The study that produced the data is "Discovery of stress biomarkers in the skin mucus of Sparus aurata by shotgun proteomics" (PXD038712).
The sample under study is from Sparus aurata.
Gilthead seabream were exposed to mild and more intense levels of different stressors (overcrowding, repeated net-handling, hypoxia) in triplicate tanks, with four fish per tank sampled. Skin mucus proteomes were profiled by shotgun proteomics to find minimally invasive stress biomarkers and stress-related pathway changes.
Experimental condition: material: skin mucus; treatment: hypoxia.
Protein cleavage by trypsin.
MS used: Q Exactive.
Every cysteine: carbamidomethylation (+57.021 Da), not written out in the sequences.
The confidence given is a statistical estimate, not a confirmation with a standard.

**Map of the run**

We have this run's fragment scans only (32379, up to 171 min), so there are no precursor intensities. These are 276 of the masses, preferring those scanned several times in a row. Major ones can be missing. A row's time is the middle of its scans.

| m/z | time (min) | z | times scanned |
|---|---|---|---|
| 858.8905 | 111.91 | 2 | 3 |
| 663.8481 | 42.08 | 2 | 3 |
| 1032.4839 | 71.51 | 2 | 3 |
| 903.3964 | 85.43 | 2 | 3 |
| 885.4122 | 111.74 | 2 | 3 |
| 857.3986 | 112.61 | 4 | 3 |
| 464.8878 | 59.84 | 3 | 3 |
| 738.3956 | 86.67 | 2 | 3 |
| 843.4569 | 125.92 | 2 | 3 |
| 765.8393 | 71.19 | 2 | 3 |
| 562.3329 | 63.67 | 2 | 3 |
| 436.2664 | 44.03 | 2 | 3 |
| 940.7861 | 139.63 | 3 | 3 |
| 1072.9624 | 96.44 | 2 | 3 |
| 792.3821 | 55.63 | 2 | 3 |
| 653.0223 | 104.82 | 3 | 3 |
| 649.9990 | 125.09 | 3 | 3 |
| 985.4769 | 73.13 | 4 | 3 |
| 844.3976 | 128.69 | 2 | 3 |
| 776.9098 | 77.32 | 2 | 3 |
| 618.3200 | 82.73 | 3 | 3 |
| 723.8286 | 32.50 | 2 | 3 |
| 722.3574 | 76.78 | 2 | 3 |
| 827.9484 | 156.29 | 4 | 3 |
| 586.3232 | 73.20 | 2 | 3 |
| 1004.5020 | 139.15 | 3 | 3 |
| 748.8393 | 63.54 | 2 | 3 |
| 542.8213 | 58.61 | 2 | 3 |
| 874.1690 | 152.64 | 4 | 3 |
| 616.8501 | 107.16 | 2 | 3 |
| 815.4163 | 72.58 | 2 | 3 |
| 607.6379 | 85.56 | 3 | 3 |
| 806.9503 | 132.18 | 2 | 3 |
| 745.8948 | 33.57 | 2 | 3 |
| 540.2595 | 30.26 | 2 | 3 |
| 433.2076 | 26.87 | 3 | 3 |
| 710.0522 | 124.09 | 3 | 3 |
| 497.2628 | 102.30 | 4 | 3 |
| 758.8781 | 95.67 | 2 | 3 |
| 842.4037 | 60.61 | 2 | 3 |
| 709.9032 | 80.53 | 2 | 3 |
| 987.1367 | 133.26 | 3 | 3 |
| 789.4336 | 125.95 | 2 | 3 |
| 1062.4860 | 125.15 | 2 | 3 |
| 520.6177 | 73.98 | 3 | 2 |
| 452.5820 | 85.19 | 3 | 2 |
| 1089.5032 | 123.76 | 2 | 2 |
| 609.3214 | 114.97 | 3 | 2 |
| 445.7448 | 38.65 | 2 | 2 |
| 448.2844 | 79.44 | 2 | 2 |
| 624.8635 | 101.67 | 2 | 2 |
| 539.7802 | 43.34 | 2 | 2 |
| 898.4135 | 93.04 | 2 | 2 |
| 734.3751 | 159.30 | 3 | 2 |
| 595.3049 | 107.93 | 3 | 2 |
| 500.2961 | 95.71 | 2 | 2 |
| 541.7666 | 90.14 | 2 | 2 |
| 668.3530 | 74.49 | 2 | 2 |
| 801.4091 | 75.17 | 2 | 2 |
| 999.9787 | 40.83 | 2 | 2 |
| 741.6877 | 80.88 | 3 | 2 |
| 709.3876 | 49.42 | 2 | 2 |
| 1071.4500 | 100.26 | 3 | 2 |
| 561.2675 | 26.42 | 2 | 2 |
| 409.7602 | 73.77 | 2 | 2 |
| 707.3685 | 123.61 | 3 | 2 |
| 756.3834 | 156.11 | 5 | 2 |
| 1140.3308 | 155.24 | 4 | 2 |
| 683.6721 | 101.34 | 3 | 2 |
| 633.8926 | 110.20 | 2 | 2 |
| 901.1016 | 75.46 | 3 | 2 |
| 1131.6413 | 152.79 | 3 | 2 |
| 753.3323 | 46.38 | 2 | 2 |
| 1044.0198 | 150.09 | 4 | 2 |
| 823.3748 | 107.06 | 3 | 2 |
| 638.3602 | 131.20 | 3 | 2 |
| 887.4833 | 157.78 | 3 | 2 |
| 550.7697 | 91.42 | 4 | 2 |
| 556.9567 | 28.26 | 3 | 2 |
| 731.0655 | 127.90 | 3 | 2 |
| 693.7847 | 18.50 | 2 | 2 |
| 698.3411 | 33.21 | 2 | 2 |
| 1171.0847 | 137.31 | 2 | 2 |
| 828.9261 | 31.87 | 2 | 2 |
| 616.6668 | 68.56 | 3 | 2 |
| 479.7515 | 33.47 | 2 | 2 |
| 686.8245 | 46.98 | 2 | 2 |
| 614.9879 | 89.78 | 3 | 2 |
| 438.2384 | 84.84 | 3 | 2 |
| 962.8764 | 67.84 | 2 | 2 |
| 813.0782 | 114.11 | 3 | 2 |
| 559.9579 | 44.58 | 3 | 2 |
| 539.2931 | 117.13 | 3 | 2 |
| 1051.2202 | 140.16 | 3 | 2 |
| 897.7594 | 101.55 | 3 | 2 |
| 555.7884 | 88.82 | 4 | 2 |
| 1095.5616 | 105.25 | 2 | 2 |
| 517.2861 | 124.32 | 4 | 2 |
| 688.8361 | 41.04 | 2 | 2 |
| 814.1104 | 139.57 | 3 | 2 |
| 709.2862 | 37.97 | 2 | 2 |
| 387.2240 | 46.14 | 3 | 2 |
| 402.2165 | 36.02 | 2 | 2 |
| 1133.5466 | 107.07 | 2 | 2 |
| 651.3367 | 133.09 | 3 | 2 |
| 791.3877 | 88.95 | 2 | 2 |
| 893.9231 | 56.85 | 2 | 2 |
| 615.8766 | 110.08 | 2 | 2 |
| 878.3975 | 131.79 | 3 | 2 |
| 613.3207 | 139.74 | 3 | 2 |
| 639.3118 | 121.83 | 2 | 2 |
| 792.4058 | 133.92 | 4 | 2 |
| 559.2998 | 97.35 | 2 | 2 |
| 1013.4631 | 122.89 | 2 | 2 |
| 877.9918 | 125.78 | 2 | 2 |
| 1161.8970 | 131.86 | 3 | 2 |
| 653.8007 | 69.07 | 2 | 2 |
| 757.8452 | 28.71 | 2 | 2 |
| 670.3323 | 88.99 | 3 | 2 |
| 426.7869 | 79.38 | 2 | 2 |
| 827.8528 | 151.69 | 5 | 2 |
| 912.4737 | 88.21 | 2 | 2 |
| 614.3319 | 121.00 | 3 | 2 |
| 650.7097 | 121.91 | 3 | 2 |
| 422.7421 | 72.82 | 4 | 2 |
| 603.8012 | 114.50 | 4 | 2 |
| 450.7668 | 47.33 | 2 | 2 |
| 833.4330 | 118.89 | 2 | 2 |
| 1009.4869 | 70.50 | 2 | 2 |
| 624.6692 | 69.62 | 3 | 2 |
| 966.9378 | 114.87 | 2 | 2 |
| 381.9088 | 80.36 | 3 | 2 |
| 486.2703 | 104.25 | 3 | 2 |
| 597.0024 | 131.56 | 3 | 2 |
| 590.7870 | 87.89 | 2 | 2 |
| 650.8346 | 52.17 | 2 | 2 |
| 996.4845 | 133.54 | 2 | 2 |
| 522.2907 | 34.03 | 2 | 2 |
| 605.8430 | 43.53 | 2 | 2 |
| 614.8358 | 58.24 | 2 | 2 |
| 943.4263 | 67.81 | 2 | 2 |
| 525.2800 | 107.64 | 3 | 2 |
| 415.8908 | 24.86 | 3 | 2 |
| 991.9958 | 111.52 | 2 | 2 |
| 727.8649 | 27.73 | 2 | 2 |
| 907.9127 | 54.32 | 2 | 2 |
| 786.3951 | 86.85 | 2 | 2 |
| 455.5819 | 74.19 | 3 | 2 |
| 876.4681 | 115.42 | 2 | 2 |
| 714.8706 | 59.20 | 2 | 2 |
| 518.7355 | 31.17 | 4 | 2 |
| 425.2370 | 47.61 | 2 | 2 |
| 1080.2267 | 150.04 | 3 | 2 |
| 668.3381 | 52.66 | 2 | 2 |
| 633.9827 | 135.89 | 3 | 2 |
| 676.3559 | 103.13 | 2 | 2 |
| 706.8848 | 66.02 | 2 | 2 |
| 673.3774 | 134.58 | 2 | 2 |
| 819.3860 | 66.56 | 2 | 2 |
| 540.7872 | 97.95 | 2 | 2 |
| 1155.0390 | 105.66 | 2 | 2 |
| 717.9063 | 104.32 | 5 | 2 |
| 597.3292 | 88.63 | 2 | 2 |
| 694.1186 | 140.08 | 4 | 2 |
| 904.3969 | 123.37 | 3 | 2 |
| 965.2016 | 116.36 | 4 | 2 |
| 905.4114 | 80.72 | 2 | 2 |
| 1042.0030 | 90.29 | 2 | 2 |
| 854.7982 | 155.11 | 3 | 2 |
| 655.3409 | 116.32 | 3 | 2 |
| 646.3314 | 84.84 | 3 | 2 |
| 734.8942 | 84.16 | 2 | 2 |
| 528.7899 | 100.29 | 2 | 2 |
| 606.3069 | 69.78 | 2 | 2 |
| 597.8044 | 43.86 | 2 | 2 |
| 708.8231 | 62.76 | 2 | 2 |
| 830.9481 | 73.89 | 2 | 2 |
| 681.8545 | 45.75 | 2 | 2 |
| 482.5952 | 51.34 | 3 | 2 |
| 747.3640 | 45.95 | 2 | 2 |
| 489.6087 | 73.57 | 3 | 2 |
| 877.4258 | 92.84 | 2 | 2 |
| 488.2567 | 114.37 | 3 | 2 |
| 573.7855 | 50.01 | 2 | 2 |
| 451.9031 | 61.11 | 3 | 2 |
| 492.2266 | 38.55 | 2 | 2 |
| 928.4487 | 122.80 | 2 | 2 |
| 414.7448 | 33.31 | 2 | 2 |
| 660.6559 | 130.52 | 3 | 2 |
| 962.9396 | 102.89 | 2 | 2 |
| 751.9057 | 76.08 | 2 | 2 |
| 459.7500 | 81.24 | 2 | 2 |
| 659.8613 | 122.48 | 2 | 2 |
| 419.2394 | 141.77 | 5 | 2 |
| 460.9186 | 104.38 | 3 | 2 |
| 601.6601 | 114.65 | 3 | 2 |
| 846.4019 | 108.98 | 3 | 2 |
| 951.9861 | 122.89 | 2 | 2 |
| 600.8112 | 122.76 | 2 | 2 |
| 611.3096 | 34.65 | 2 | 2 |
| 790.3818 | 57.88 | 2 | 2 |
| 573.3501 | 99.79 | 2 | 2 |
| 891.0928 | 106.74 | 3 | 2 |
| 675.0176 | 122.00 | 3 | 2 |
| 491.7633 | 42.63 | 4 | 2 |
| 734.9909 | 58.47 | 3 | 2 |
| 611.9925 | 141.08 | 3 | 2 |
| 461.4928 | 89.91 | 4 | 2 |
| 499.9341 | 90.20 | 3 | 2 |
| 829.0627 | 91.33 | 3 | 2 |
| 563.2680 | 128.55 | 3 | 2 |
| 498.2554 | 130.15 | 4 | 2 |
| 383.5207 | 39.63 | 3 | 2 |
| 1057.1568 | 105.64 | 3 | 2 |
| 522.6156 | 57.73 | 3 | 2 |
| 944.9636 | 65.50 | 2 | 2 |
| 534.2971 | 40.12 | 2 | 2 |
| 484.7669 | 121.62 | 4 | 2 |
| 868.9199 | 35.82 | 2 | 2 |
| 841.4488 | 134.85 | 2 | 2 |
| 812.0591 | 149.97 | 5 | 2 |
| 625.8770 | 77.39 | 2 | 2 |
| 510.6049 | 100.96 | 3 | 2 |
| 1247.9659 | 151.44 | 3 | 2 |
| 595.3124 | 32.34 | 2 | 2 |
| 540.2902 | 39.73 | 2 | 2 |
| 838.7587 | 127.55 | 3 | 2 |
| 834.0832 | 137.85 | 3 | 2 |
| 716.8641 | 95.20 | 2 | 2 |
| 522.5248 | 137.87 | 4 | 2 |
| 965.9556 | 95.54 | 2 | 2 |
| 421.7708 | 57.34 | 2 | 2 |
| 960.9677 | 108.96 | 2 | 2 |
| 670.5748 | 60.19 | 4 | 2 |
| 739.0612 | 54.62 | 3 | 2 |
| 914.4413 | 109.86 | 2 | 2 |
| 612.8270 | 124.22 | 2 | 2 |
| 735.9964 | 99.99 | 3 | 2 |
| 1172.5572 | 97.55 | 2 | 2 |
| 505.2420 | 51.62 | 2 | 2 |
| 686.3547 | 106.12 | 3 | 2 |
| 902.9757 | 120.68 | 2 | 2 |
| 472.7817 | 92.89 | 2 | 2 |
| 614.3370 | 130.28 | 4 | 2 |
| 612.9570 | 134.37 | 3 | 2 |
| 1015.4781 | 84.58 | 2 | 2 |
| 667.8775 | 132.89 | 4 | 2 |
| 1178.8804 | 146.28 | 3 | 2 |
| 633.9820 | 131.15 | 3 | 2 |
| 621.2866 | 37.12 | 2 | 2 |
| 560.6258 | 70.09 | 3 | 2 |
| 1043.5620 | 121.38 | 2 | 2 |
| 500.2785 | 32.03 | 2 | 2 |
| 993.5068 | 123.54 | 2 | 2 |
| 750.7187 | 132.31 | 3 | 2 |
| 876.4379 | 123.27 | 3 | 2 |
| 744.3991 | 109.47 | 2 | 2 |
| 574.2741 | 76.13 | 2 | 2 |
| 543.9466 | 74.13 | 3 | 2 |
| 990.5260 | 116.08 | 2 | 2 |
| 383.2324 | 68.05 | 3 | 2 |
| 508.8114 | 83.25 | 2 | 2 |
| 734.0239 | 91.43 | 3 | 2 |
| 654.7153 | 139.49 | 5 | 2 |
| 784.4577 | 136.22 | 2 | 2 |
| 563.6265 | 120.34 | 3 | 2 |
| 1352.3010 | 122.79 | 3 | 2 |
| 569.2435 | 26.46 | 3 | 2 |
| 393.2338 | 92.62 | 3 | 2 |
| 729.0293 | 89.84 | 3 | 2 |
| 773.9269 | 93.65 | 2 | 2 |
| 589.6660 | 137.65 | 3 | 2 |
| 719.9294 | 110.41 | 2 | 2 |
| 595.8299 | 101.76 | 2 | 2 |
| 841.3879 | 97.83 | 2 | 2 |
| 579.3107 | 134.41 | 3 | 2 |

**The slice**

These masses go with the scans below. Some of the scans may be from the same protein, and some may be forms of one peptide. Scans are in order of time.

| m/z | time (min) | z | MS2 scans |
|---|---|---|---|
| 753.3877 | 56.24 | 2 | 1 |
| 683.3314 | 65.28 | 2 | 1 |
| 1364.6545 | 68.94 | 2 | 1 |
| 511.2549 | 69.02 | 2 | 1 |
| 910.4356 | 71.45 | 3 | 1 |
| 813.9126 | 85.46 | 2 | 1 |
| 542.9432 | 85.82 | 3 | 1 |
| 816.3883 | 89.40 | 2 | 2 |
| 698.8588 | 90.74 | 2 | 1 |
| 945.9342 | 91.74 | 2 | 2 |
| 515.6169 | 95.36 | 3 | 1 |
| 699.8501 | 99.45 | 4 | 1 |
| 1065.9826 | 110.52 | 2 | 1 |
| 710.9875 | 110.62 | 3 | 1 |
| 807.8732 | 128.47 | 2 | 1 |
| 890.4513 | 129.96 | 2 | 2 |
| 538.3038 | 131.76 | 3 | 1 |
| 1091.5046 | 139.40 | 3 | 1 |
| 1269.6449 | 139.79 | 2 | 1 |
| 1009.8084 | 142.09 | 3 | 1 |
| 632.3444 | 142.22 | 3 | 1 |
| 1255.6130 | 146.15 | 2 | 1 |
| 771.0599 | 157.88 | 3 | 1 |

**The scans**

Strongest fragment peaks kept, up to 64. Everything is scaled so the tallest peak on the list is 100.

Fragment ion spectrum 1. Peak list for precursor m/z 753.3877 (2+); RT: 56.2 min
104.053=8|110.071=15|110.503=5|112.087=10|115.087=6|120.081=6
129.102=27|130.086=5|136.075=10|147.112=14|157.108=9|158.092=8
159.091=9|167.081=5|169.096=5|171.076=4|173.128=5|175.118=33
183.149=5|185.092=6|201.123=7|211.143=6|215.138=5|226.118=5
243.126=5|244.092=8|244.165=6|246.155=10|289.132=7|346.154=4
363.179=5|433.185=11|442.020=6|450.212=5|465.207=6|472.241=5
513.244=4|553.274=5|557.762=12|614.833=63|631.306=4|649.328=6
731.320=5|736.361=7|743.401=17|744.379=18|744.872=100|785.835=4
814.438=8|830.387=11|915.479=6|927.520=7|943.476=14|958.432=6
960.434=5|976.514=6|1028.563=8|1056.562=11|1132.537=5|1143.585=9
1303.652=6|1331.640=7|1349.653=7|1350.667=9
Candidate sequences:
1. RMQNSNVLISGMR 0.99
What each peak is:
mz,ion
104.05,immonium M
112.09,immonium R-NH3
157.11,y1-H2O
158.09,y1-NH3
173.13,IS-CO internal
175.12,y1
201.12,IS internal
289.13,y2-NH3
346.15,y3-NH3
363.18,y3
433.19,y4-NH3
450.21,y4
472.24,b8++
731.32,b6
744.38,parent-H2O++
744.87,parent-NH3++
830.39,b7
915.48,a8
943.48,b8
976.51,y9
1028.56,a9
1056.56,b9
1143.59,b10
1303.65,a12
1331.64,b12
1349.65,y12
1350.67,y12 13C

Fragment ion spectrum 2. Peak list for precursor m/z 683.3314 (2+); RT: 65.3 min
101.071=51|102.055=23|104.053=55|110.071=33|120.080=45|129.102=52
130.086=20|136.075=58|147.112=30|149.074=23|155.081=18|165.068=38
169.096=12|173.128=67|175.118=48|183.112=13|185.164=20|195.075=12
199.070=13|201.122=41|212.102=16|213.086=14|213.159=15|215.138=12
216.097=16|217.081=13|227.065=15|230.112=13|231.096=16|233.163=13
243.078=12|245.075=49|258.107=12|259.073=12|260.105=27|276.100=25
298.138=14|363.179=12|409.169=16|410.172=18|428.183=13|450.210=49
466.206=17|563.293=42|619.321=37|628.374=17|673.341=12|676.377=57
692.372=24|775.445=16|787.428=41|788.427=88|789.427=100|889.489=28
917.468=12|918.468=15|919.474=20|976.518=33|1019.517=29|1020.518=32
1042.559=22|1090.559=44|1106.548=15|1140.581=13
Against scan 1, this peptide measures about 140.11 Da lighter. Shared peaks include that scan's y1, y3, y4 and y9.
Candidate sequences:
1. M(+15.99)QNSNVLISGMR 0.99
What each peak is:
mz,ion
101.07,immonium Q
104.05,immonium M
175.12,y1
212.10,b2-CH4SO
259.07,b2-NH3
276.10,b2
363.18,y3
450.21,y4
563.29,y5
676.38,y6
775.45,y7
889.49,y8
976.52,y9
1090.56,y10

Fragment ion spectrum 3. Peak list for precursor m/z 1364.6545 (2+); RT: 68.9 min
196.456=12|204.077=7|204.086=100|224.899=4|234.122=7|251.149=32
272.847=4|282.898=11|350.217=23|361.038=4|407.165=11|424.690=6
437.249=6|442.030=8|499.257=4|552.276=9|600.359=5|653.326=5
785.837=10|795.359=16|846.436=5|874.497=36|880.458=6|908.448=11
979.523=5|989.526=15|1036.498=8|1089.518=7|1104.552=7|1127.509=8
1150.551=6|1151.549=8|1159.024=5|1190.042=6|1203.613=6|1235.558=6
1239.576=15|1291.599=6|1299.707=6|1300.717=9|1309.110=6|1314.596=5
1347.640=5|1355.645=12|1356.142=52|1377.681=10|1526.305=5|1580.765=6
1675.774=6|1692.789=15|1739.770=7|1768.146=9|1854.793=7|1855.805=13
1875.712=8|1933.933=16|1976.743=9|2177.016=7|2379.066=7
Candidate sequences:
1. IHVSDQDLQNSNSSVDDSRLEELK 0.99
What each peak is:
mz,ion
251.15,b2
350.22,b3
437.25,b4
552.28,b5
795.36,b7
874.50,y7
908.45,b8
989.53,y8
1036.50,b9
1104.55,y9
1150.55,b10
1151.55,b10 13C
1190.04,y21++
1203.61,y10
1239.58,y22++
1291.60,b23++
1355.65,parent-H2O++
1356.14,parent-NH3++
1377.68,y12
1675.77,y15-NH3
1692.79,y15
1739.77,b16
1854.79,b17
1855.81,b17 13C
1933.93,y17
2177.02,y19
2379.07,y21

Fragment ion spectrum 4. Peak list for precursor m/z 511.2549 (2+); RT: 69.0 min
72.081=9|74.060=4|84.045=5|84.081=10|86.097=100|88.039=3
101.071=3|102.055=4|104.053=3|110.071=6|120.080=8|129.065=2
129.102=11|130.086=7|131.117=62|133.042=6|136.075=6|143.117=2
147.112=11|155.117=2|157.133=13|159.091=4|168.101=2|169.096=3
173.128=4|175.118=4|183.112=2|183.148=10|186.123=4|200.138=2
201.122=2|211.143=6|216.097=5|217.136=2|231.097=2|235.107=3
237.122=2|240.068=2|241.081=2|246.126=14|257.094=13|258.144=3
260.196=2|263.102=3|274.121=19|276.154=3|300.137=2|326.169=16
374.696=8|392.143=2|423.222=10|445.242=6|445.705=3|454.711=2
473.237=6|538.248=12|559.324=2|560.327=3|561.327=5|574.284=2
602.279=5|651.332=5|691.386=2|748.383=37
Candidate sequences:
1. LCPIDFEK 0.99
What each peak is:
mz,ion
84.05,immonium E-H2O
84.08,immonium K-NH3
86.10,immonium L/I
88.04,immonium D
102.06,immonium E
120.08,immonium F
129.10,y1-H2O
130.09,y1-NH3
133.04,immonium C(cam)
147.11,y1
183.15,PI-CO internal
211.14,PI internal
235.11,DF-CO internal
246.13,a2
258.14,y2-H2O
263.10,DF internal
274.12,b2
276.15,y2
326.17,y5++
374.70,y6++
392.14,DFE internal
423.22,y3
445.71,y7-H2O++
454.71,y7++
473.24,PIDF internal
538.25,y4
602.28,PIDFE internal
651.33,y5
748.38,y6

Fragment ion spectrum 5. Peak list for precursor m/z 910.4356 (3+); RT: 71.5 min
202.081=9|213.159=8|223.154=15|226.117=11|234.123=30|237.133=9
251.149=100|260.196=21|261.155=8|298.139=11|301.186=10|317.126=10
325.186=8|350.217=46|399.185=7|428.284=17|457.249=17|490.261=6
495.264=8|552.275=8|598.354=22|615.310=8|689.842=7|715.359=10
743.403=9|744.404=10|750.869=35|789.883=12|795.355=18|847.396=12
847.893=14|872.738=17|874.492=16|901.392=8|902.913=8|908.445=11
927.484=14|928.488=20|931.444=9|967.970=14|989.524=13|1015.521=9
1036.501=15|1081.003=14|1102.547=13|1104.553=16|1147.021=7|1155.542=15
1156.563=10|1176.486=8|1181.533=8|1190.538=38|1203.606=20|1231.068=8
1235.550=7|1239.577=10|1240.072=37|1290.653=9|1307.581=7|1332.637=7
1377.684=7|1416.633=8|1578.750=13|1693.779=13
Against scan 3, this peptide measures about 0.99 Da heavier. Shared peaks include scan 3's b7, b8, b9, y7, y8, y9, y10 and y12. Shifted by that mass, divided by the ion's charge: scan 3's y15 to 1693.78, y21++ to 1190.54, y22++ to 1240.07.
Candidate sequences:
1. IHVSDQDLQN(+0.98)SNSSVDDSRLEELK 0.98
What each peak is:
mz,ion
202.08,SN internal
223.15,a2
237.13,HV internal
251.15,b2
260.20,y2
350.22,b3
495.26,y8++
552.28,b5
789.88,y14++
795.36,b7
847.40,y15++
847.89,y15++ 13C
872.74,y23+++
874.49,y7
902.91,y16-NH3++
908.45,b8
967.97,y17++
989.52,y8
1036.50,b9
1081.00,y19-NH3++
1104.55,y9
1147.02,y20++
1181.53,y21-H2O++
1190.54,y21++
1203.61,y10
1231.07,y22-H2O++
1235.55,b22++
1240.07,y22++
1290.65,y11
1377.68,y12
1578.75,y14
1693.78,y15

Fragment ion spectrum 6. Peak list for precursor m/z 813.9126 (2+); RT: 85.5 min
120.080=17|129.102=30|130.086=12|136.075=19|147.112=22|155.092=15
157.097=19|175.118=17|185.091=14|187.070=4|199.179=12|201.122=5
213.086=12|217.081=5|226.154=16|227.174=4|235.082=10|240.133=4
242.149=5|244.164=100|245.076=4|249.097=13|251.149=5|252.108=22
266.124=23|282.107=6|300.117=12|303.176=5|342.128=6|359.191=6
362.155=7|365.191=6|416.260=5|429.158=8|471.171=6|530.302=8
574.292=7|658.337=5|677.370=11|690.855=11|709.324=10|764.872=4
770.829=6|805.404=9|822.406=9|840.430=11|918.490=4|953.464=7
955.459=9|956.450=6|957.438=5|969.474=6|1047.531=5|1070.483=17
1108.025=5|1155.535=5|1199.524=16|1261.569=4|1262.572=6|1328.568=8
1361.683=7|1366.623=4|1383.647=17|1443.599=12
Candidate sequences:
1. HQNTVELFGEIDPK 0.99
What each peak is:
mz,ion
120.08,immonium F
129.10,y1-H2O
130.09,y1-NH3
147.11,y1
226.15,y2-H2O
244.16,y2
249.10,b2-NH3
266.12,b2
359.19,y3
362.16,b3-H2O
658.34,y6
709.32,b6
805.40,y7
822.41,b7
918.49,y8
969.47,b8
1047.53,y9
1155.54,b10
1361.68,y12
1366.62,b12-NH3
1383.65,b12

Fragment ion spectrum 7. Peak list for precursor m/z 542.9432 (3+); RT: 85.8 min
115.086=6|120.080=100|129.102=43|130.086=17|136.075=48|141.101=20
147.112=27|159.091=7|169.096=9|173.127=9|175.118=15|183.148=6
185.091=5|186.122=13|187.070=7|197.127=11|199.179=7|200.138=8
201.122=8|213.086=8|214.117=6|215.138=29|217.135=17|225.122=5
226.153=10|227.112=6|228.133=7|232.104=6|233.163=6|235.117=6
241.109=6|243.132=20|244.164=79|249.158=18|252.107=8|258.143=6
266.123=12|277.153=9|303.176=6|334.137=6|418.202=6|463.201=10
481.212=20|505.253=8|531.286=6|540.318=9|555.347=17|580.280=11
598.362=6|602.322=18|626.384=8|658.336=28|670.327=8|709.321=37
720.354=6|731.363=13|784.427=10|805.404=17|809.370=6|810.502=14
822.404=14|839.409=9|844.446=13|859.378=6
Same neutral mass as scan 6, at another charge and at about the same time. Recurring here: scan 6's b2, b6, b7, y1, y2, y6 and y7.
Candidate sequences:
1. HQNTVELFGEIDPK 0.99
What each peak is:
mz,ion
120.08,immonium F
129.10,y1-H2O
130.09,y1-NH3
147.11,y1
173.13,TV-CO internal
185.09,DP-CO internal
187.07,GE internal
201.12,TV internal
213.09,DP internal
215.14,EL-CO internal
225.12,EL-H2O internal
226.15,y2-H2O
232.10,b4-H2O++
241.11,b4++
243.13,EL internal
244.16,y2
266.12,b2
334.14,FGE internal
463.20,b4-H2O
481.21,b4
580.28,b5
658.34,y6
709.32,b6
805.40,y7
822.40,b7

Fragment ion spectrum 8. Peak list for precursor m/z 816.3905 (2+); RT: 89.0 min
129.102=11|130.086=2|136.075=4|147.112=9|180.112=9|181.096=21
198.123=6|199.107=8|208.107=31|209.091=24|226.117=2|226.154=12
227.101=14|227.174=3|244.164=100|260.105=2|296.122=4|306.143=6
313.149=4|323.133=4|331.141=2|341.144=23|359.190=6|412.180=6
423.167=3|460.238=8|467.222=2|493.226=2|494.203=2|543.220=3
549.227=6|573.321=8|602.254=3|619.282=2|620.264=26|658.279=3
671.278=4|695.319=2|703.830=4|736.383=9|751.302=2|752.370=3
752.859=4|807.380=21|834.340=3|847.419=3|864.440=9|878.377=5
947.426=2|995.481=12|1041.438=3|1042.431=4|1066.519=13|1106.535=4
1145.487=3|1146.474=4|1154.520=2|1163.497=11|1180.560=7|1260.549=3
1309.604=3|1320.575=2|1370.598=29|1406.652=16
Candidate sequences:
1. QPPENAMQYLTDPK 0.99
What each peak is:
mz,ion
129.10,y1-H2O
130.09,y1-NH3
136.08,immonium Y
147.11,y1
198.12,a2
199.11,PE-CO internal
208.11,b2-H2O
209.09,b2-NH3
226.12,b2
226.15,y2-H2O
227.10,PE internal
244.16,y2
260.11,MQ internal
306.14,b3-NH3
323.13,PEN-H2O internal
331.14,AMQ internal
341.14,PEN internal
359.19,y3
412.18,PENA internal
423.17,MQY internal
460.24,y4
493.23,YLTD internal
494.20,AMQY internal
543.22,PENAM internal
549.23,b5-NH3
573.32,y5
619.28,b6-H2O
620.26,b6-NH3
671.28,PENAMQ internal
695.32,y12-NH3++
703.83,y12++
736.38,y6
751.30,b7-NH3
807.38,parent-H2O++
847.42,y7-NH3
864.44,y7
878.38,b8-H2O
995.48,y8
1041.44,b9-H2O
1042.43,b9-NH3
1066.52,y9
1154.52,b10-H2O
1180.56,y10
1309.60,y11
1370.60,b12-H2O
1406.65,y12

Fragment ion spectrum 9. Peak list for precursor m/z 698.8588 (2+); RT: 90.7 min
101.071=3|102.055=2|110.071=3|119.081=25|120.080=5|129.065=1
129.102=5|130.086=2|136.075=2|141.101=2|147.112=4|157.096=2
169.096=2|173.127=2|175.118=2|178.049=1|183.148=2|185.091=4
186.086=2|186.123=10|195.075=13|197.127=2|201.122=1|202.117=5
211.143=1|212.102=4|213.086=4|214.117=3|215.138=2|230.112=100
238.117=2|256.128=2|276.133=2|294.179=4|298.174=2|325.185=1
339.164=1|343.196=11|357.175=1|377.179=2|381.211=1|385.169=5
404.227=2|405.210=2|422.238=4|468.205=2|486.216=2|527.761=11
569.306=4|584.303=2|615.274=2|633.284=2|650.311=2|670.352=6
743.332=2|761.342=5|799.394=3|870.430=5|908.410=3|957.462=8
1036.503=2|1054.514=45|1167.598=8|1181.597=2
Candidate sequences:
1. TQLPSAETFQFK 0.99
What each peak is:
mz,ion
101.07,immonium Q
102.06,immonium E
120.08,immonium F
129.10,y1-H2O
130.09,y1-NH3
147.11,y1
157.10,PS-CO internal
183.15,LP-CO internal
185.09,PS internal
202.12,a2
211.14,LP internal
212.10,b2-H2O
213.09,b2-NH3
230.11,b2
238.12,PSA-H2O internal
256.13,PSA internal
276.13,FQ internal
294.18,y2
298.17,LPS internal
325.19,b3-H2O
343.20,b3
377.18,TFQ internal
385.17,PSAE internal
404.23,y3-H2O
405.21,y3-NH3
422.24,y3
486.22,PSAET internal
527.76,y9++
569.31,y4
584.30,y10++
633.28,PSAETF internal
670.35,y5
799.39,y6
870.43,y7
957.46,y8
1036.50,y9-H2O
1054.51,y9
1167.60,y10

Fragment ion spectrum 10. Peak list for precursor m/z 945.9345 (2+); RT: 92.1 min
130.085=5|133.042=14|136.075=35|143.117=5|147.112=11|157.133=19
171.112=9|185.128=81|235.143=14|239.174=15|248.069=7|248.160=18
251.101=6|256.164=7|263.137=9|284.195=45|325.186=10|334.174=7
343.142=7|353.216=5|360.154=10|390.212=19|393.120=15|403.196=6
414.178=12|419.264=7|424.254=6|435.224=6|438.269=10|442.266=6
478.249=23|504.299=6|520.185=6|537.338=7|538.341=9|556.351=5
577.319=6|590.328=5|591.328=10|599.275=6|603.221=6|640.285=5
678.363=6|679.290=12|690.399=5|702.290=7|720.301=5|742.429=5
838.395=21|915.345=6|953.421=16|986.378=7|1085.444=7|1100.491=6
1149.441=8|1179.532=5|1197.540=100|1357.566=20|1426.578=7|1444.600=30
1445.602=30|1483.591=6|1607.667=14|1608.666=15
Candidate sequences:
1. IAVYSCPFDCTVTETK 0.99
What each peak is:
mz,ion
130.09,y1-NH3
133.04,immonium C(cam)
136.08,immonium Y
143.12,AV-CO internal
147.11,y1
157.13,a2
171.11,AV internal
185.13,b2
235.14,VY-CO internal
248.07,SC internal
248.16,y2
251.10,YS internal
263.14,VY internal
284.20,b3
334.17,AVY internal
360.15,PFD internal
478.25,y4
520.19,CPFD internal
577.32,y5
599.28,y10++
678.36,y6
679.29,y11++
720.30,PFDCTV internal
838.40,y7
953.42,y8
1100.49,y9
1179.53,y10-H2O
1197.54,y10
1357.57,y11
1444.60,y12
1445.60,y12 13C
1607.67,y13
1608.67,y13 13C

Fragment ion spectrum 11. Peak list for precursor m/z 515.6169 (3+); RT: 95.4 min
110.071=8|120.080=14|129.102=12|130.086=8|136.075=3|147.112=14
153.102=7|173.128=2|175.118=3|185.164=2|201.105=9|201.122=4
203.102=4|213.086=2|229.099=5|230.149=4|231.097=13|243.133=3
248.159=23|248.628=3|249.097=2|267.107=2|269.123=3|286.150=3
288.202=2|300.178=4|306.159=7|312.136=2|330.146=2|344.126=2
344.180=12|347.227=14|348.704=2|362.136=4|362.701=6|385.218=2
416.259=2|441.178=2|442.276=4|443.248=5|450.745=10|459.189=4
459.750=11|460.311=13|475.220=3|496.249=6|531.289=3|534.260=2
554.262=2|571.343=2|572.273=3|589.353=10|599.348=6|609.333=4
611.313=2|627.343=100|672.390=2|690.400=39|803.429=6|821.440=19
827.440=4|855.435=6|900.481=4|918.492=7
Candidate sequences:
1. ERLDLPMTEIVTK 0.99
What each peak is:
mz,ion
129.10,y1-H2O
130.09,y1-NH3
147.11,y1
173.13,VT-CO internal
201.11,PM-CO internal
201.12,VT internal
203.10,TE-CO internal
213.09,TE-H2O internal
229.10,PM internal
230.15,y2-H2O
231.10,TE internal
243.13,EI internal
248.16,y2
248.63,b4-H2O++
269.12,b2-NH3
286.15,b2
312.14,PMT-H2O internal
330.15,PMT internal
344.13,MTE-H2O internal
344.18,TEI internal
347.23,y3
362.14,MTE internal
362.70,b6++
385.22,RLD internal
443.25,TEIV internal
450.75,y8-H2O++
459.19,PMTE internal
459.75,y8++
460.31,y4
475.22,MTEI internal
496.25,b4-H2O
534.26,b9-H2O++
571.34,y5-H2O
572.27,PMTEI internal
589.35,y5
599.35,a5
609.33,b5-H2O
627.34,b5
672.39,y6-H2O
690.40,y6
803.43,y7-H2O
821.44,y7
827.44,a7
855.44,b7
900.48,y8-H2O
918.49,y8

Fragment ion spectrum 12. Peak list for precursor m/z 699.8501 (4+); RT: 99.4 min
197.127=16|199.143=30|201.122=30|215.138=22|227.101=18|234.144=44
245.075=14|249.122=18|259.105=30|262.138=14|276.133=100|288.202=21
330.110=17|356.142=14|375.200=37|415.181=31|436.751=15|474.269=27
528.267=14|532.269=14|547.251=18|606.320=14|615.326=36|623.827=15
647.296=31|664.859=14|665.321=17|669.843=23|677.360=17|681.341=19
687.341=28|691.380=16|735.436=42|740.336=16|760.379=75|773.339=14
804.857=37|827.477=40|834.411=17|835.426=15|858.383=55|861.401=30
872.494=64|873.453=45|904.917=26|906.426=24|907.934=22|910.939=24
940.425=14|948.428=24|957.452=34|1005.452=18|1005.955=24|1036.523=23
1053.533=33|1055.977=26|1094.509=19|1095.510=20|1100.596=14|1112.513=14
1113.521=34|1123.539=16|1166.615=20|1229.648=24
Candidate sequences:
1. FQVVVLTNSSLEEQQHVGELCHSR 0.99
What each peak is:
mz,ion
259.11,b2-NH3
276.13,b2
375.20,b3
474.27,b4
740.34,y12++
804.86,y13++
858.38,y7
861.40,y14++
904.92,y15++
940.43,y8-NH3
948.43,y16++
957.45,y8
1005.45,y17++
1005.96,y17++ 13C
1055.98,y18++
1094.51,y9
1095.51,y9 13C
1112.51,y19++
Another precursor seems to contribute: AVEDIHGLFALSK (2+), giving y2 234.14, b4 415.18, b5 528.27, b6 665.32, y7 735.44, b8 835.43, y8 872.49, b10 1053.53, y10 1100.60, b11 1166.62, y11 1229.65

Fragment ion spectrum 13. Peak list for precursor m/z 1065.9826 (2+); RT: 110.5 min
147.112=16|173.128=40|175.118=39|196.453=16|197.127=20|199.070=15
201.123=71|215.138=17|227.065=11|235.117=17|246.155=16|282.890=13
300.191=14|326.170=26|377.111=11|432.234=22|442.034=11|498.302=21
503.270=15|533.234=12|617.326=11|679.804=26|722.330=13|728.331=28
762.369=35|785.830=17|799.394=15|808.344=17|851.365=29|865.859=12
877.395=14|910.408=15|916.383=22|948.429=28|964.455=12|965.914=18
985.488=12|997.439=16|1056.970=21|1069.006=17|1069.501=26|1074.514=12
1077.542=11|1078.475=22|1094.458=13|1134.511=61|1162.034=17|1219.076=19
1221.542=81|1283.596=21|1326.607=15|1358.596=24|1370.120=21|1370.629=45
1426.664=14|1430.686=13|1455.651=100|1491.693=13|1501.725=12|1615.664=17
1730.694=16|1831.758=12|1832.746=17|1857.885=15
Candidate sequences:
1. SIVTDCPHSWADCVAWAR 0.99
What each peak is:
mz,ion
173.13,a2
175.12,y1
201.12,b2
235.12,PH internal
246.16,y2
300.19,b3
377.11,TDC internal
432.23,y3
503.27,y4
679.80,y11++
728.33,y12++
762.37,y6
808.34,y13++
865.86,y14++
877.40,y7
910.41,b8
916.38,y15++
948.43,y8
965.91,y16++
997.44,b9
1056.97,parent-H2O++
1134.51,y9
1221.54,y10
1358.60,y11
1455.65,y12
1831.76,y15
1832.75,y15 13C

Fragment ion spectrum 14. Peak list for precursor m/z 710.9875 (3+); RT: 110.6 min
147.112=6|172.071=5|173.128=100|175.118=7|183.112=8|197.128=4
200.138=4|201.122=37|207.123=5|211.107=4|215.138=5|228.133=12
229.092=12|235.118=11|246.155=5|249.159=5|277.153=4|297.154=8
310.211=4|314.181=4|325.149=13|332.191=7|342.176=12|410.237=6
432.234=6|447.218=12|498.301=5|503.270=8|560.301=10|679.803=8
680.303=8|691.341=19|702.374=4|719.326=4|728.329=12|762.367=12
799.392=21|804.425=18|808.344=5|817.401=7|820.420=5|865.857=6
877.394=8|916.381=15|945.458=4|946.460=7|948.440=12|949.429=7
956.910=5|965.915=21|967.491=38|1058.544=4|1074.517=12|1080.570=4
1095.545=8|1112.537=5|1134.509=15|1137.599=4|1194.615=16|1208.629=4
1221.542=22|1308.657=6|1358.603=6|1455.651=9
The same neutral mass as scan 13, at another charge and at about the same time. Recurring here: that scan's y11, y11++, y12, y12++, y13++, y14++, y15++ and y16++.
Candidate sequences:
1. SIVTDCPHSWADCVAWAR 0.99
What each peak is:
mz,ion
173.13,a2
175.12,y1
183.11,b2-H2O
201.12,b2
207.12,PH-CO internal
235.12,PH internal
246.16,y2
432.23,y3
503.27,y4
679.80,y11++
680.30,y11++ 13C
719.33,y12-H2O++
728.33,y12++
762.37,y6
808.34,y13++
865.86,y14++
877.39,y7
916.38,y15++
948.44,y8
956.91,y16-H2O++
965.92,y16++
1134.51,y9
1221.54,y10
1358.60,y11
1455.65,y12

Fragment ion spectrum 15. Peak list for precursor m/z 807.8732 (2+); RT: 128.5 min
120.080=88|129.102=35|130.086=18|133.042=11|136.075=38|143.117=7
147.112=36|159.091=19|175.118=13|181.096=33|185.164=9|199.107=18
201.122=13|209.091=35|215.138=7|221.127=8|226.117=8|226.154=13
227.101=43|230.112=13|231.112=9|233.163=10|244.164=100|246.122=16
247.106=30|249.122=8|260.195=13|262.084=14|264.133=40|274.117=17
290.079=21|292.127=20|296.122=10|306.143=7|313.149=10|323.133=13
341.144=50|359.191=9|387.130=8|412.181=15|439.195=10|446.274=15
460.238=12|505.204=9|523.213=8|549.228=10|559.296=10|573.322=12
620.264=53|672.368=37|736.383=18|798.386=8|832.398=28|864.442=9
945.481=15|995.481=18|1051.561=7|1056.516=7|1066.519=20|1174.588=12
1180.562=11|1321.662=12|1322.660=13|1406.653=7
Against scan 8, this peptide measures about 17.03 Da lighter. The peaks in common include scan 8's y4, y5, y6, y7, y8, y9, y10 and y12.
Candidate sequences:
1. (-17.03)-QPPENAMQYLTDPK 0.99
What each peak is:
mz,ion
129.10,y1-H2O
130.09,y1-NH3
136.08,immonium Y
147.11,y1
181.10,a2
209.09,b2
226.15,y2-H2O
244.16,y2
306.14,b3
323.13,PEN-H2O internal
341.14,PEN internal
359.19,y3
412.18,PENA internal
460.24,y4
549.23,b5
573.32,y5
620.26,b6
736.38,y6
864.44,y7
995.48,y8
1066.52,y9
1180.56,y10
1406.65,y12
Another precursor seems to contribute: QYFTQICPEWLK (2+), giving y2 260.20, b2 292.13, b3 439.20, y3 446.27, y5 672.37, y6 832.40, y7 945.48, y9 1174.59, y10 1321.66

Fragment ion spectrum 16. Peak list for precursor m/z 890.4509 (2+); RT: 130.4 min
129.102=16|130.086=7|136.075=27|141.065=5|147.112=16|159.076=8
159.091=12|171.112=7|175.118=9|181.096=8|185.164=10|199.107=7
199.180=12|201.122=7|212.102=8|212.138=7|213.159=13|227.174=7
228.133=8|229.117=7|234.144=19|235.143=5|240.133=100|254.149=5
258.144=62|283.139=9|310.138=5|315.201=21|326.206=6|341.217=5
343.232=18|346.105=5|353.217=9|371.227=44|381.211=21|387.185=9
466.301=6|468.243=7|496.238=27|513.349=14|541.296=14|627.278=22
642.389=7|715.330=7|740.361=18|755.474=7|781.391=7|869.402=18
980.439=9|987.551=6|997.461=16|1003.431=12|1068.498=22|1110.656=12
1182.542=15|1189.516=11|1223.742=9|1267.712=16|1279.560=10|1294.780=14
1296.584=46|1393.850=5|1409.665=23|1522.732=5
Candidate sequences:
1. GTVLINNAQELMDFSK 0.99
What each peak is:
mz,ion
129.10,y1-H2O
130.09,y1-NH3
141.07,b2-H2O
147.11,y1
159.08,b2
185.16,VL-CO internal
199.18,LI-CO internal
201.12,TV internal
213.16,VL internal
227.17,LI internal
228.13,IN internal
234.14,y2
240.13,b3-H2O
258.14,b3
341.22,LIN internal
343.23,a4
353.22,b4-H2O
371.23,b4
381.21,y3
466.30,b5-H2O
496.24,y4
627.28,y5
740.36,y6
869.40,y7
980.44,y8-NH3
997.46,y8
1068.50,y9
1182.54,y10
1279.56,y11-NH3
1296.58,y11
1409.67,y12

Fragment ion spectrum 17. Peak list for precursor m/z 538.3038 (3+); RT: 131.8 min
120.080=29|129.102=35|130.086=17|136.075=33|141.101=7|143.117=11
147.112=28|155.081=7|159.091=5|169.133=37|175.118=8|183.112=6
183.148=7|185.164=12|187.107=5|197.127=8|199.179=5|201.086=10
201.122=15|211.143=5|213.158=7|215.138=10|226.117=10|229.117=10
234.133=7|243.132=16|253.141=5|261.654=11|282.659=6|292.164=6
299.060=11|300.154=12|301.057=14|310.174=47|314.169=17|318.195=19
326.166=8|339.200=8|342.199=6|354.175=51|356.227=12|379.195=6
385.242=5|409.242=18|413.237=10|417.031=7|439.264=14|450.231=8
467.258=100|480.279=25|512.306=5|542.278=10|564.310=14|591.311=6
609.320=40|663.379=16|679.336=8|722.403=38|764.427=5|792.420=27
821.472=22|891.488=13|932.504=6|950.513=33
Candidate sequences:
1. LPGAQPVEVLEAVYK 0.98
What each peak is:
mz,ion
129.10,y1-H2O
130.09,y1-NH3
136.08,immonium Y
147.11,y1
155.08,PG internal
169.13,PV-CO internal
183.15,a2
185.16,VL-CO internal
197.13,PV internal
201.09,EA internal
201.12,VE-CO internal
211.14,b2
213.16,VL internal
215.14,LE-CO internal
226.12,QP internal
229.12,VE internal
243.13,LE internal
292.16,y2-H2O
300.15,EAV internal
310.17,y2
314.17,LEA internal
326.17,PVE internal
339.20,b4
342.20,EVL internal
354.18,PGAQ internal
409.24,y3
413.24,VLEA internal
439.26,a5
450.23,b5-NH3
467.26,b5
480.28,y4
564.31,b6
591.31,y5-H2O
609.32,y5
663.38,b7
722.40,y6
764.43,a8
792.42,b8
821.47,y7
891.49,b9
932.50,y8-H2O
950.51,y8

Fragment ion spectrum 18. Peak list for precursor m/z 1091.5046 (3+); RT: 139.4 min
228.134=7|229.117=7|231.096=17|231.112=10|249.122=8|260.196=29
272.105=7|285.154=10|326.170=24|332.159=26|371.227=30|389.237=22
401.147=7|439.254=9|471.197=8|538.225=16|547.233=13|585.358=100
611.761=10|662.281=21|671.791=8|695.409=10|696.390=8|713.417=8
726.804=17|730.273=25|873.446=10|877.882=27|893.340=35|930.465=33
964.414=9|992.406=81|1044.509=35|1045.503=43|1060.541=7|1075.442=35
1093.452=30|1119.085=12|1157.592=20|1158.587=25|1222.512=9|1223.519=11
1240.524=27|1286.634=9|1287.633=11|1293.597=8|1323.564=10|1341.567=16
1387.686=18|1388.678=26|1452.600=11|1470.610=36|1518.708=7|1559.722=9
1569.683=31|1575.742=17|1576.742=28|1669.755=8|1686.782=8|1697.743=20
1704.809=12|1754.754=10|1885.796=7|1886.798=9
Candidate sequences:
1. HGFESGDYVTFTEVQGMTELNGCQPVEIK 0.99
What each peak is:
mz,ion
228.13,VQ internal
229.12,EV internal
231.10,TE internal
231.11,TF-H2O internal
249.12,TF internal
260.20,y2
285.15,VQG internal
326.17,PVE internal
371.23,y3-H2O
389.24,y3
439.25,PVEI internal
471.20,b4
538.23,b10-H2O++
547.23,b10++
585.36,y5
611.76,b11-H2O++
662.28,b12-H2O++
695.41,y6-H2O
696.39,y6-NH3
713.42,y6
726.80,b13-H2O++
730.27,b7
873.45,y7
877.88,b16++
893.34,b8
930.47,y8
964.41,a9
992.41,b9
1044.51,y9
1045.50,y9 13C
1075.44,b10-H2O
1093.45,b10
1157.59,y10
1158.59,y10 13C
1222.51,b11-H2O
1223.52,b11-H2O 13C
1240.52,b11
1286.63,y11
1287.63,y11 13C
1323.56,b12-H2O
1341.57,b12
1387.69,y12
1388.68,y12 13C
1452.60,b13-H2O
1470.61,b13
1518.71,y13
1569.68,b14
1575.74,y14
1576.74,y14 13C
1686.78,y15-NH3
1697.74,b15
1754.75,b16
1885.80,b17
1886.80,b17 13C

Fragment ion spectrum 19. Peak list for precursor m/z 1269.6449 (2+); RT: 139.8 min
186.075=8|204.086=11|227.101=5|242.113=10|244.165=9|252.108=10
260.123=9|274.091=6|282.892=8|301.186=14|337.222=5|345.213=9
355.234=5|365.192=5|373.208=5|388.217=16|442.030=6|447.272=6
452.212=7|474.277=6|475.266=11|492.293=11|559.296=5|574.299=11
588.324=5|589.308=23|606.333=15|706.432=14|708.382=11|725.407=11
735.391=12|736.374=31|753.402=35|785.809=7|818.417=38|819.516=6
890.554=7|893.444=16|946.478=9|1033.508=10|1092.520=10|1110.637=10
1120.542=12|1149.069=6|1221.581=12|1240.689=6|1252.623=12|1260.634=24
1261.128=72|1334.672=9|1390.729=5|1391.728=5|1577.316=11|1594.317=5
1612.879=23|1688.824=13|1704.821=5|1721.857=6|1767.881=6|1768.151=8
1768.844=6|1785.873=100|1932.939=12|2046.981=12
Candidate sequences:
1. QLLHNFPPEQLTSSGAPFWSGPK 0.99
What each peak is:
mz,ion
227.10,PE internal
242.11,SGP internal
244.17,y2
252.11,HN internal
301.19,y3
337.22,b3-H2O
355.23,b3
365.19,LHN internal
388.22,y4
452.21,PPEQ internal
474.28,b4-H2O
475.27,b4-NH3
492.29,b4
574.30,y5
588.32,b5-H2O
589.31,b5-NH3
606.33,b5
725.41,a6
735.39,b6-H2O
736.37,b6-NH3
753.40,b6
818.42,y7
893.44,y17++
946.48,y9
1033.51,y10
1092.52,y20++
1120.54,y11
1149.07,y21++
1221.58,y12
1260.63,parent-H2O++
1261.13,parent-NH3++
1334.67,y13
1688.82,y16
1767.88,y17-H2O
1768.84,y17-NH3
1785.87,y17
1932.94,y18
2046.98,y19

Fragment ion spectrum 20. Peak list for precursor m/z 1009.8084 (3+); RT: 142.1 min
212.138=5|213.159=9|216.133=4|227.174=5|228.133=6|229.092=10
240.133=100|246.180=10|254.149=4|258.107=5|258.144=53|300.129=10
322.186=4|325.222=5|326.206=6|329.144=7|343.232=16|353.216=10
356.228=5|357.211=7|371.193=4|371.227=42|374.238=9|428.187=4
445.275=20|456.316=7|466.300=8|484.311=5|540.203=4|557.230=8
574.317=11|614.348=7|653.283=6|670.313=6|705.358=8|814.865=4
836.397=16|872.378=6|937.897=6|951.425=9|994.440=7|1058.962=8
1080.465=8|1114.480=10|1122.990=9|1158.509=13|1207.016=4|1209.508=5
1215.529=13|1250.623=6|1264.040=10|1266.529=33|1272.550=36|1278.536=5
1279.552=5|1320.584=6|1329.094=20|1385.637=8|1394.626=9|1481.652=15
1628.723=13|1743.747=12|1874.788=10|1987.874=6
Against scan 16, the neutral mass is about 1247.52 Da heavier. The peaks in common include scan 16's b3 and b4. Moved by the same mass: scan 16's y1 to 1394.63 (y12 here), y2 to 1481.65 (y13 here), y3 to 1628.72 (y14 here), y4 to 1743.75 (y15 here), y5 to 1874.79 (y16 here).
Candidate sequences:
1. GTVLINNAQELMDFSKGEEDMMEAQVK 0.99
What each peak is:
mz,ion
213.16,VL internal
216.13,SK internal
227.17,LI internal
228.13,IN internal
229.09,NN internal
240.13,b3-H2O
246.18,y2
258.11,QE internal
258.14,b3
300.13,NNA internal
329.14,AQE internal
343.23,a4
353.22,b4-H2O
356.23,y3-H2O
357.21,y3-NH3
371.19,QEL internal
371.23,b4
374.24,y3
428.19,NNAQ internal
445.28,y4
456.32,a5
466.30,b5-H2O
484.31,b5
574.32,y5
705.36,y6
814.87,y14++
836.40,y7
872.38,y15++
937.90,y16++
951.43,y8
994.44,y17++
1058.96,y18++
1080.47,y9
1114.48,y19-NH3++
1122.99,y19++
1158.51,y20++
1207.02,y21-NH3++
1209.51,y10
1215.53,y21++
1264.04,y22-NH3++
1266.53,y11
1272.55,y22++
1320.58,y23-NH3++
1329.09,y23++
1385.64,y24++
1394.63,y12
1481.65,y13
1628.72,y14
1743.75,y15
1874.79,y16
1987.87,y17

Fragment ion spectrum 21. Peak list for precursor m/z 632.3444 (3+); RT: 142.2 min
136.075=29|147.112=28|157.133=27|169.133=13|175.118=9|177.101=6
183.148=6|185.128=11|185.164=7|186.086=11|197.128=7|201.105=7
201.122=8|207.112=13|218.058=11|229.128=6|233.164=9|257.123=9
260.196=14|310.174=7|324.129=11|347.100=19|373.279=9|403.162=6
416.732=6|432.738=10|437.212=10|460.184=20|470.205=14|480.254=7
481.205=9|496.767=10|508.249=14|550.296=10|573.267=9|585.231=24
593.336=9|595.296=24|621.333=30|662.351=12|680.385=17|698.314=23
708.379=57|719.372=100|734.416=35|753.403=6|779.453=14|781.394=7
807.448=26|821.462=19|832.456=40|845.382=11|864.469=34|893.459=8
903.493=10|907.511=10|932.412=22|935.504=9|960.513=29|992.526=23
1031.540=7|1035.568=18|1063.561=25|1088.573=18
Candidate sequences:
1. QRYFLVGAGAIGCELLK 0.98
What each peak is:
mz,ion
136.08,immonium Y
147.11,y1
186.09,GAG internal
218.06,GC internal
257.12,GAGA internal
260.20,y2
347.10,GCE internal
373.28,y3
403.16,CEL internal
416.73,y7++
432.74,b7++
460.18,IGCE internal
496.77,b9++
595.30,b4
662.35,y5
680.39,a5
708.38,b5
719.37,y6
779.45,a6
807.45,b6
832.46,y7
864.47,b7
903.49,y8
907.51,a8
935.50,b8
960.51,y9
992.53,b9
1035.57,a10
1063.56,b10
1088.57,y11
Another precursor seems to contribute: AIADHILPMSFLDCYK (3+), giving b2 185.13, y2 310.17, y3 470.21, b5 508.25, y4 585.23, b6 621.33, y5 698.31, b7 734.42, y6 845.38, y7 932.41

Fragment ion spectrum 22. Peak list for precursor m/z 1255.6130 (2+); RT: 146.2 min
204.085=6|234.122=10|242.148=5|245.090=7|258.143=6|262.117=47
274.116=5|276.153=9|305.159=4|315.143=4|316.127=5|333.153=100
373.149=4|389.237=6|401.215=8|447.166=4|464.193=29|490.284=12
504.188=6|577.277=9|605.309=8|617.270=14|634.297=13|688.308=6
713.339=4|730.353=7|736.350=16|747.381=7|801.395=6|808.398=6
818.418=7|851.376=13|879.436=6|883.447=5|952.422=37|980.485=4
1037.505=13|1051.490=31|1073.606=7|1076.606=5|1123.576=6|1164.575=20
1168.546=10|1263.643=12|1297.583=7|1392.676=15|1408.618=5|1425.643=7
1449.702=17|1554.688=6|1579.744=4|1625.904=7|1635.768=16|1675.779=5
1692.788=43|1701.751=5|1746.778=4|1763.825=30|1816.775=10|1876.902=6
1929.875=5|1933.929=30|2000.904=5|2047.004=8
Candidate sequences:
1. NFAMIGLAGGEGEVIVTDMDTIEK 0.99
What each peak is:
mz,ion
234.12,a2
242.15,GLA internal
245.09,b2-NH3
258.14,y2-H2O
262.12,b2
276.15,y2
305.16,a3
315.14,b3-H2O
316.13,b3-NH3
333.15,b3
389.24,y3
447.17,b4-NH3
464.19,b4
490.28,y4
577.28,b5
605.31,y5
617.27,b6-NH3
634.30,b6
730.35,b7-NH3
736.35,y6
747.38,b7
801.40,b8-NH3
818.42,b8
851.38,y7
952.42,y8
1051.49,y9
1164.58,y10
1263.64,y11
1392.68,y12
1449.70,y13
1635.77,y15
1692.79,y16
1763.83,y17
1876.90,y18
1933.93,y19
2047.00,y20

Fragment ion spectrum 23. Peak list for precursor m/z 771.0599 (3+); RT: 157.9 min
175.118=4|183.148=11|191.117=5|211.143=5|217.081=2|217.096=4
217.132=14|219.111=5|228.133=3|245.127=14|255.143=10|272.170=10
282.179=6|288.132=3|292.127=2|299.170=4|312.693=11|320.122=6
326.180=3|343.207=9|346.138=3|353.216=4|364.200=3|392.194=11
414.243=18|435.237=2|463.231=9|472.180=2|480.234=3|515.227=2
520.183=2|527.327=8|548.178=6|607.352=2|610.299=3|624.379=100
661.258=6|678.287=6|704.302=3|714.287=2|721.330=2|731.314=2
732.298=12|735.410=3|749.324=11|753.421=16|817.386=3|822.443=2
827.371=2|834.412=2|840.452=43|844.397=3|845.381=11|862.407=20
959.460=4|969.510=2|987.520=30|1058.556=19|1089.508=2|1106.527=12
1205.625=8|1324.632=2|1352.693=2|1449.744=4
Candidate sequences:
1. N(+0.98)GFMNLALPFFAFSEPIAAPR 0.85
What each peak is:
mz,ion
175.12,y1
183.15,LP-CO internal
191.12,FA-CO internal
211.14,LP internal
217.08,SE internal
217.13,PF-CO internal
219.11,FA internal
228.13,NL internal
245.13,PF internal
255.14,y2-NH3
272.17,y2
282.18,ALP internal
292.13,a3
299.17,NLA internal
312.69,y6++
320.12,b3
326.18,y3-NH3
343.21,y3
353.22,PIAA internal
392.19,PFF internal
414.24,y4
463.23,PFFA internal
527.33,y5
548.18,b5-NH3
607.35,y6-NH3
610.30,PFFAF internal
624.38,y6
661.26,b6-NH3
678.29,b6
721.33,a7
731.31,b7-H2O
732.30,b7-NH3
735.41,y7-H2O
749.32,b7
753.42,y7
822.44,y8-H2O
834.41,a8
840.45,y8
844.40,b8-H2O
845.38,b8-NH3
862.41,b8
959.46,b9
969.51,y9-H2O
987.52,y9
1058.56,y10
1089.51,b10-NH3
1106.53,b10
1205.63,y11
1324.63,b12
1352.69,y12
1449.74,y13

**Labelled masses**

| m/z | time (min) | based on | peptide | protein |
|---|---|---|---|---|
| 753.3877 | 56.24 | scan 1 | RMQNSNVLISGMR | uba1 |
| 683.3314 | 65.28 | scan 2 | M(+15.99)QNSNVLISGMR | uba1 |
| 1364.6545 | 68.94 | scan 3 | IHVSDQDLQNSNSSVDDSRLEELK | uba1 |
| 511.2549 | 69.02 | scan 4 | LCPIDFEK | uba1 |
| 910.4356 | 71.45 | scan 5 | IHVSDQDLQN(+0.98)SNSSVDDSRLEELK | uba1 |
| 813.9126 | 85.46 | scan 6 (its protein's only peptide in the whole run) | HQNTVELFGEIDPK | PTGES3 (rests on one peptide) |
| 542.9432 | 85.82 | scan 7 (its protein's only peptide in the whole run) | HQNTVELFGEIDPK | PTGES3 (rests on one peptide) |
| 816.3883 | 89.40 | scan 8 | QPPENAMQYLTDPK | uba1 |
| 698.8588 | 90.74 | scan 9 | TQLPSAETFQFK | uba1 |
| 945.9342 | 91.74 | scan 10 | IAVYSCPFDCTVTETK | CCT8 |
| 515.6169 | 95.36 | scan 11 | ERLDLPMTEIVTK | uba1 |
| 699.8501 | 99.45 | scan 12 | FQVVVLTNSSLEEQQHVGELCHSR | uba1 |
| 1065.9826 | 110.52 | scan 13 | SIVTDCPHSWADCVAWAR | uba1 |
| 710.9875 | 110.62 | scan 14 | SIVTDCPHSWADCVAWAR | uba1 |
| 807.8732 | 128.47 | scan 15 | (-17.03)-QPPENAMQYLTDPK | uba1 |
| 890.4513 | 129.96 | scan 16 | GTVLINNAQELMDFSK | CCT8 |
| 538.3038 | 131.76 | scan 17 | LPGAQPVEVLEAVYK | uba1 |
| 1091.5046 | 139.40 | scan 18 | HGFESGDYVTFTEVQGMTELNGCQPVEIK | uba1 |
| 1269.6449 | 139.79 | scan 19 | QLLHNFPPEQLTSSGAPFWSGPK | uba1 |
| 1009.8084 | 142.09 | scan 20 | GTVLINNAQELMDFSKGEEDMMEAQVK | CCT8 |
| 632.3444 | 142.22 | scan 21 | QRYFLVGAGAIGCELLK | uba1 |
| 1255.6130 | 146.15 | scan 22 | NFAMIGLAGGEGEVIVTDMDTIEK | uba1 |
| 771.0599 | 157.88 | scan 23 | N(+0.98)GFMNLALPFFAFSEPIAAPR | uba1 |

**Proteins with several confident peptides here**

- Scans 1, 2, 3, 4, 5, 8, 9, 11, 12, 13, 14, 15, 17, 18, 19, 21, 22 and 23: 15 peptides of E1 ubiquitin-activating enzyme (uba1, A0A671UQN0). These scans cover residues 102-114, 192-215, 273-301, 503-543, 691-704, 712-744, 757-779, 840-883, 956-976 and 1041-1053 of its 1090 residues.
- Scans 10, 16 and 20: 3 peptides of T-complex protein 1 subunit theta (CCT8, A0A671WRU4). These scans cover residues 239-281 of its 557 residues.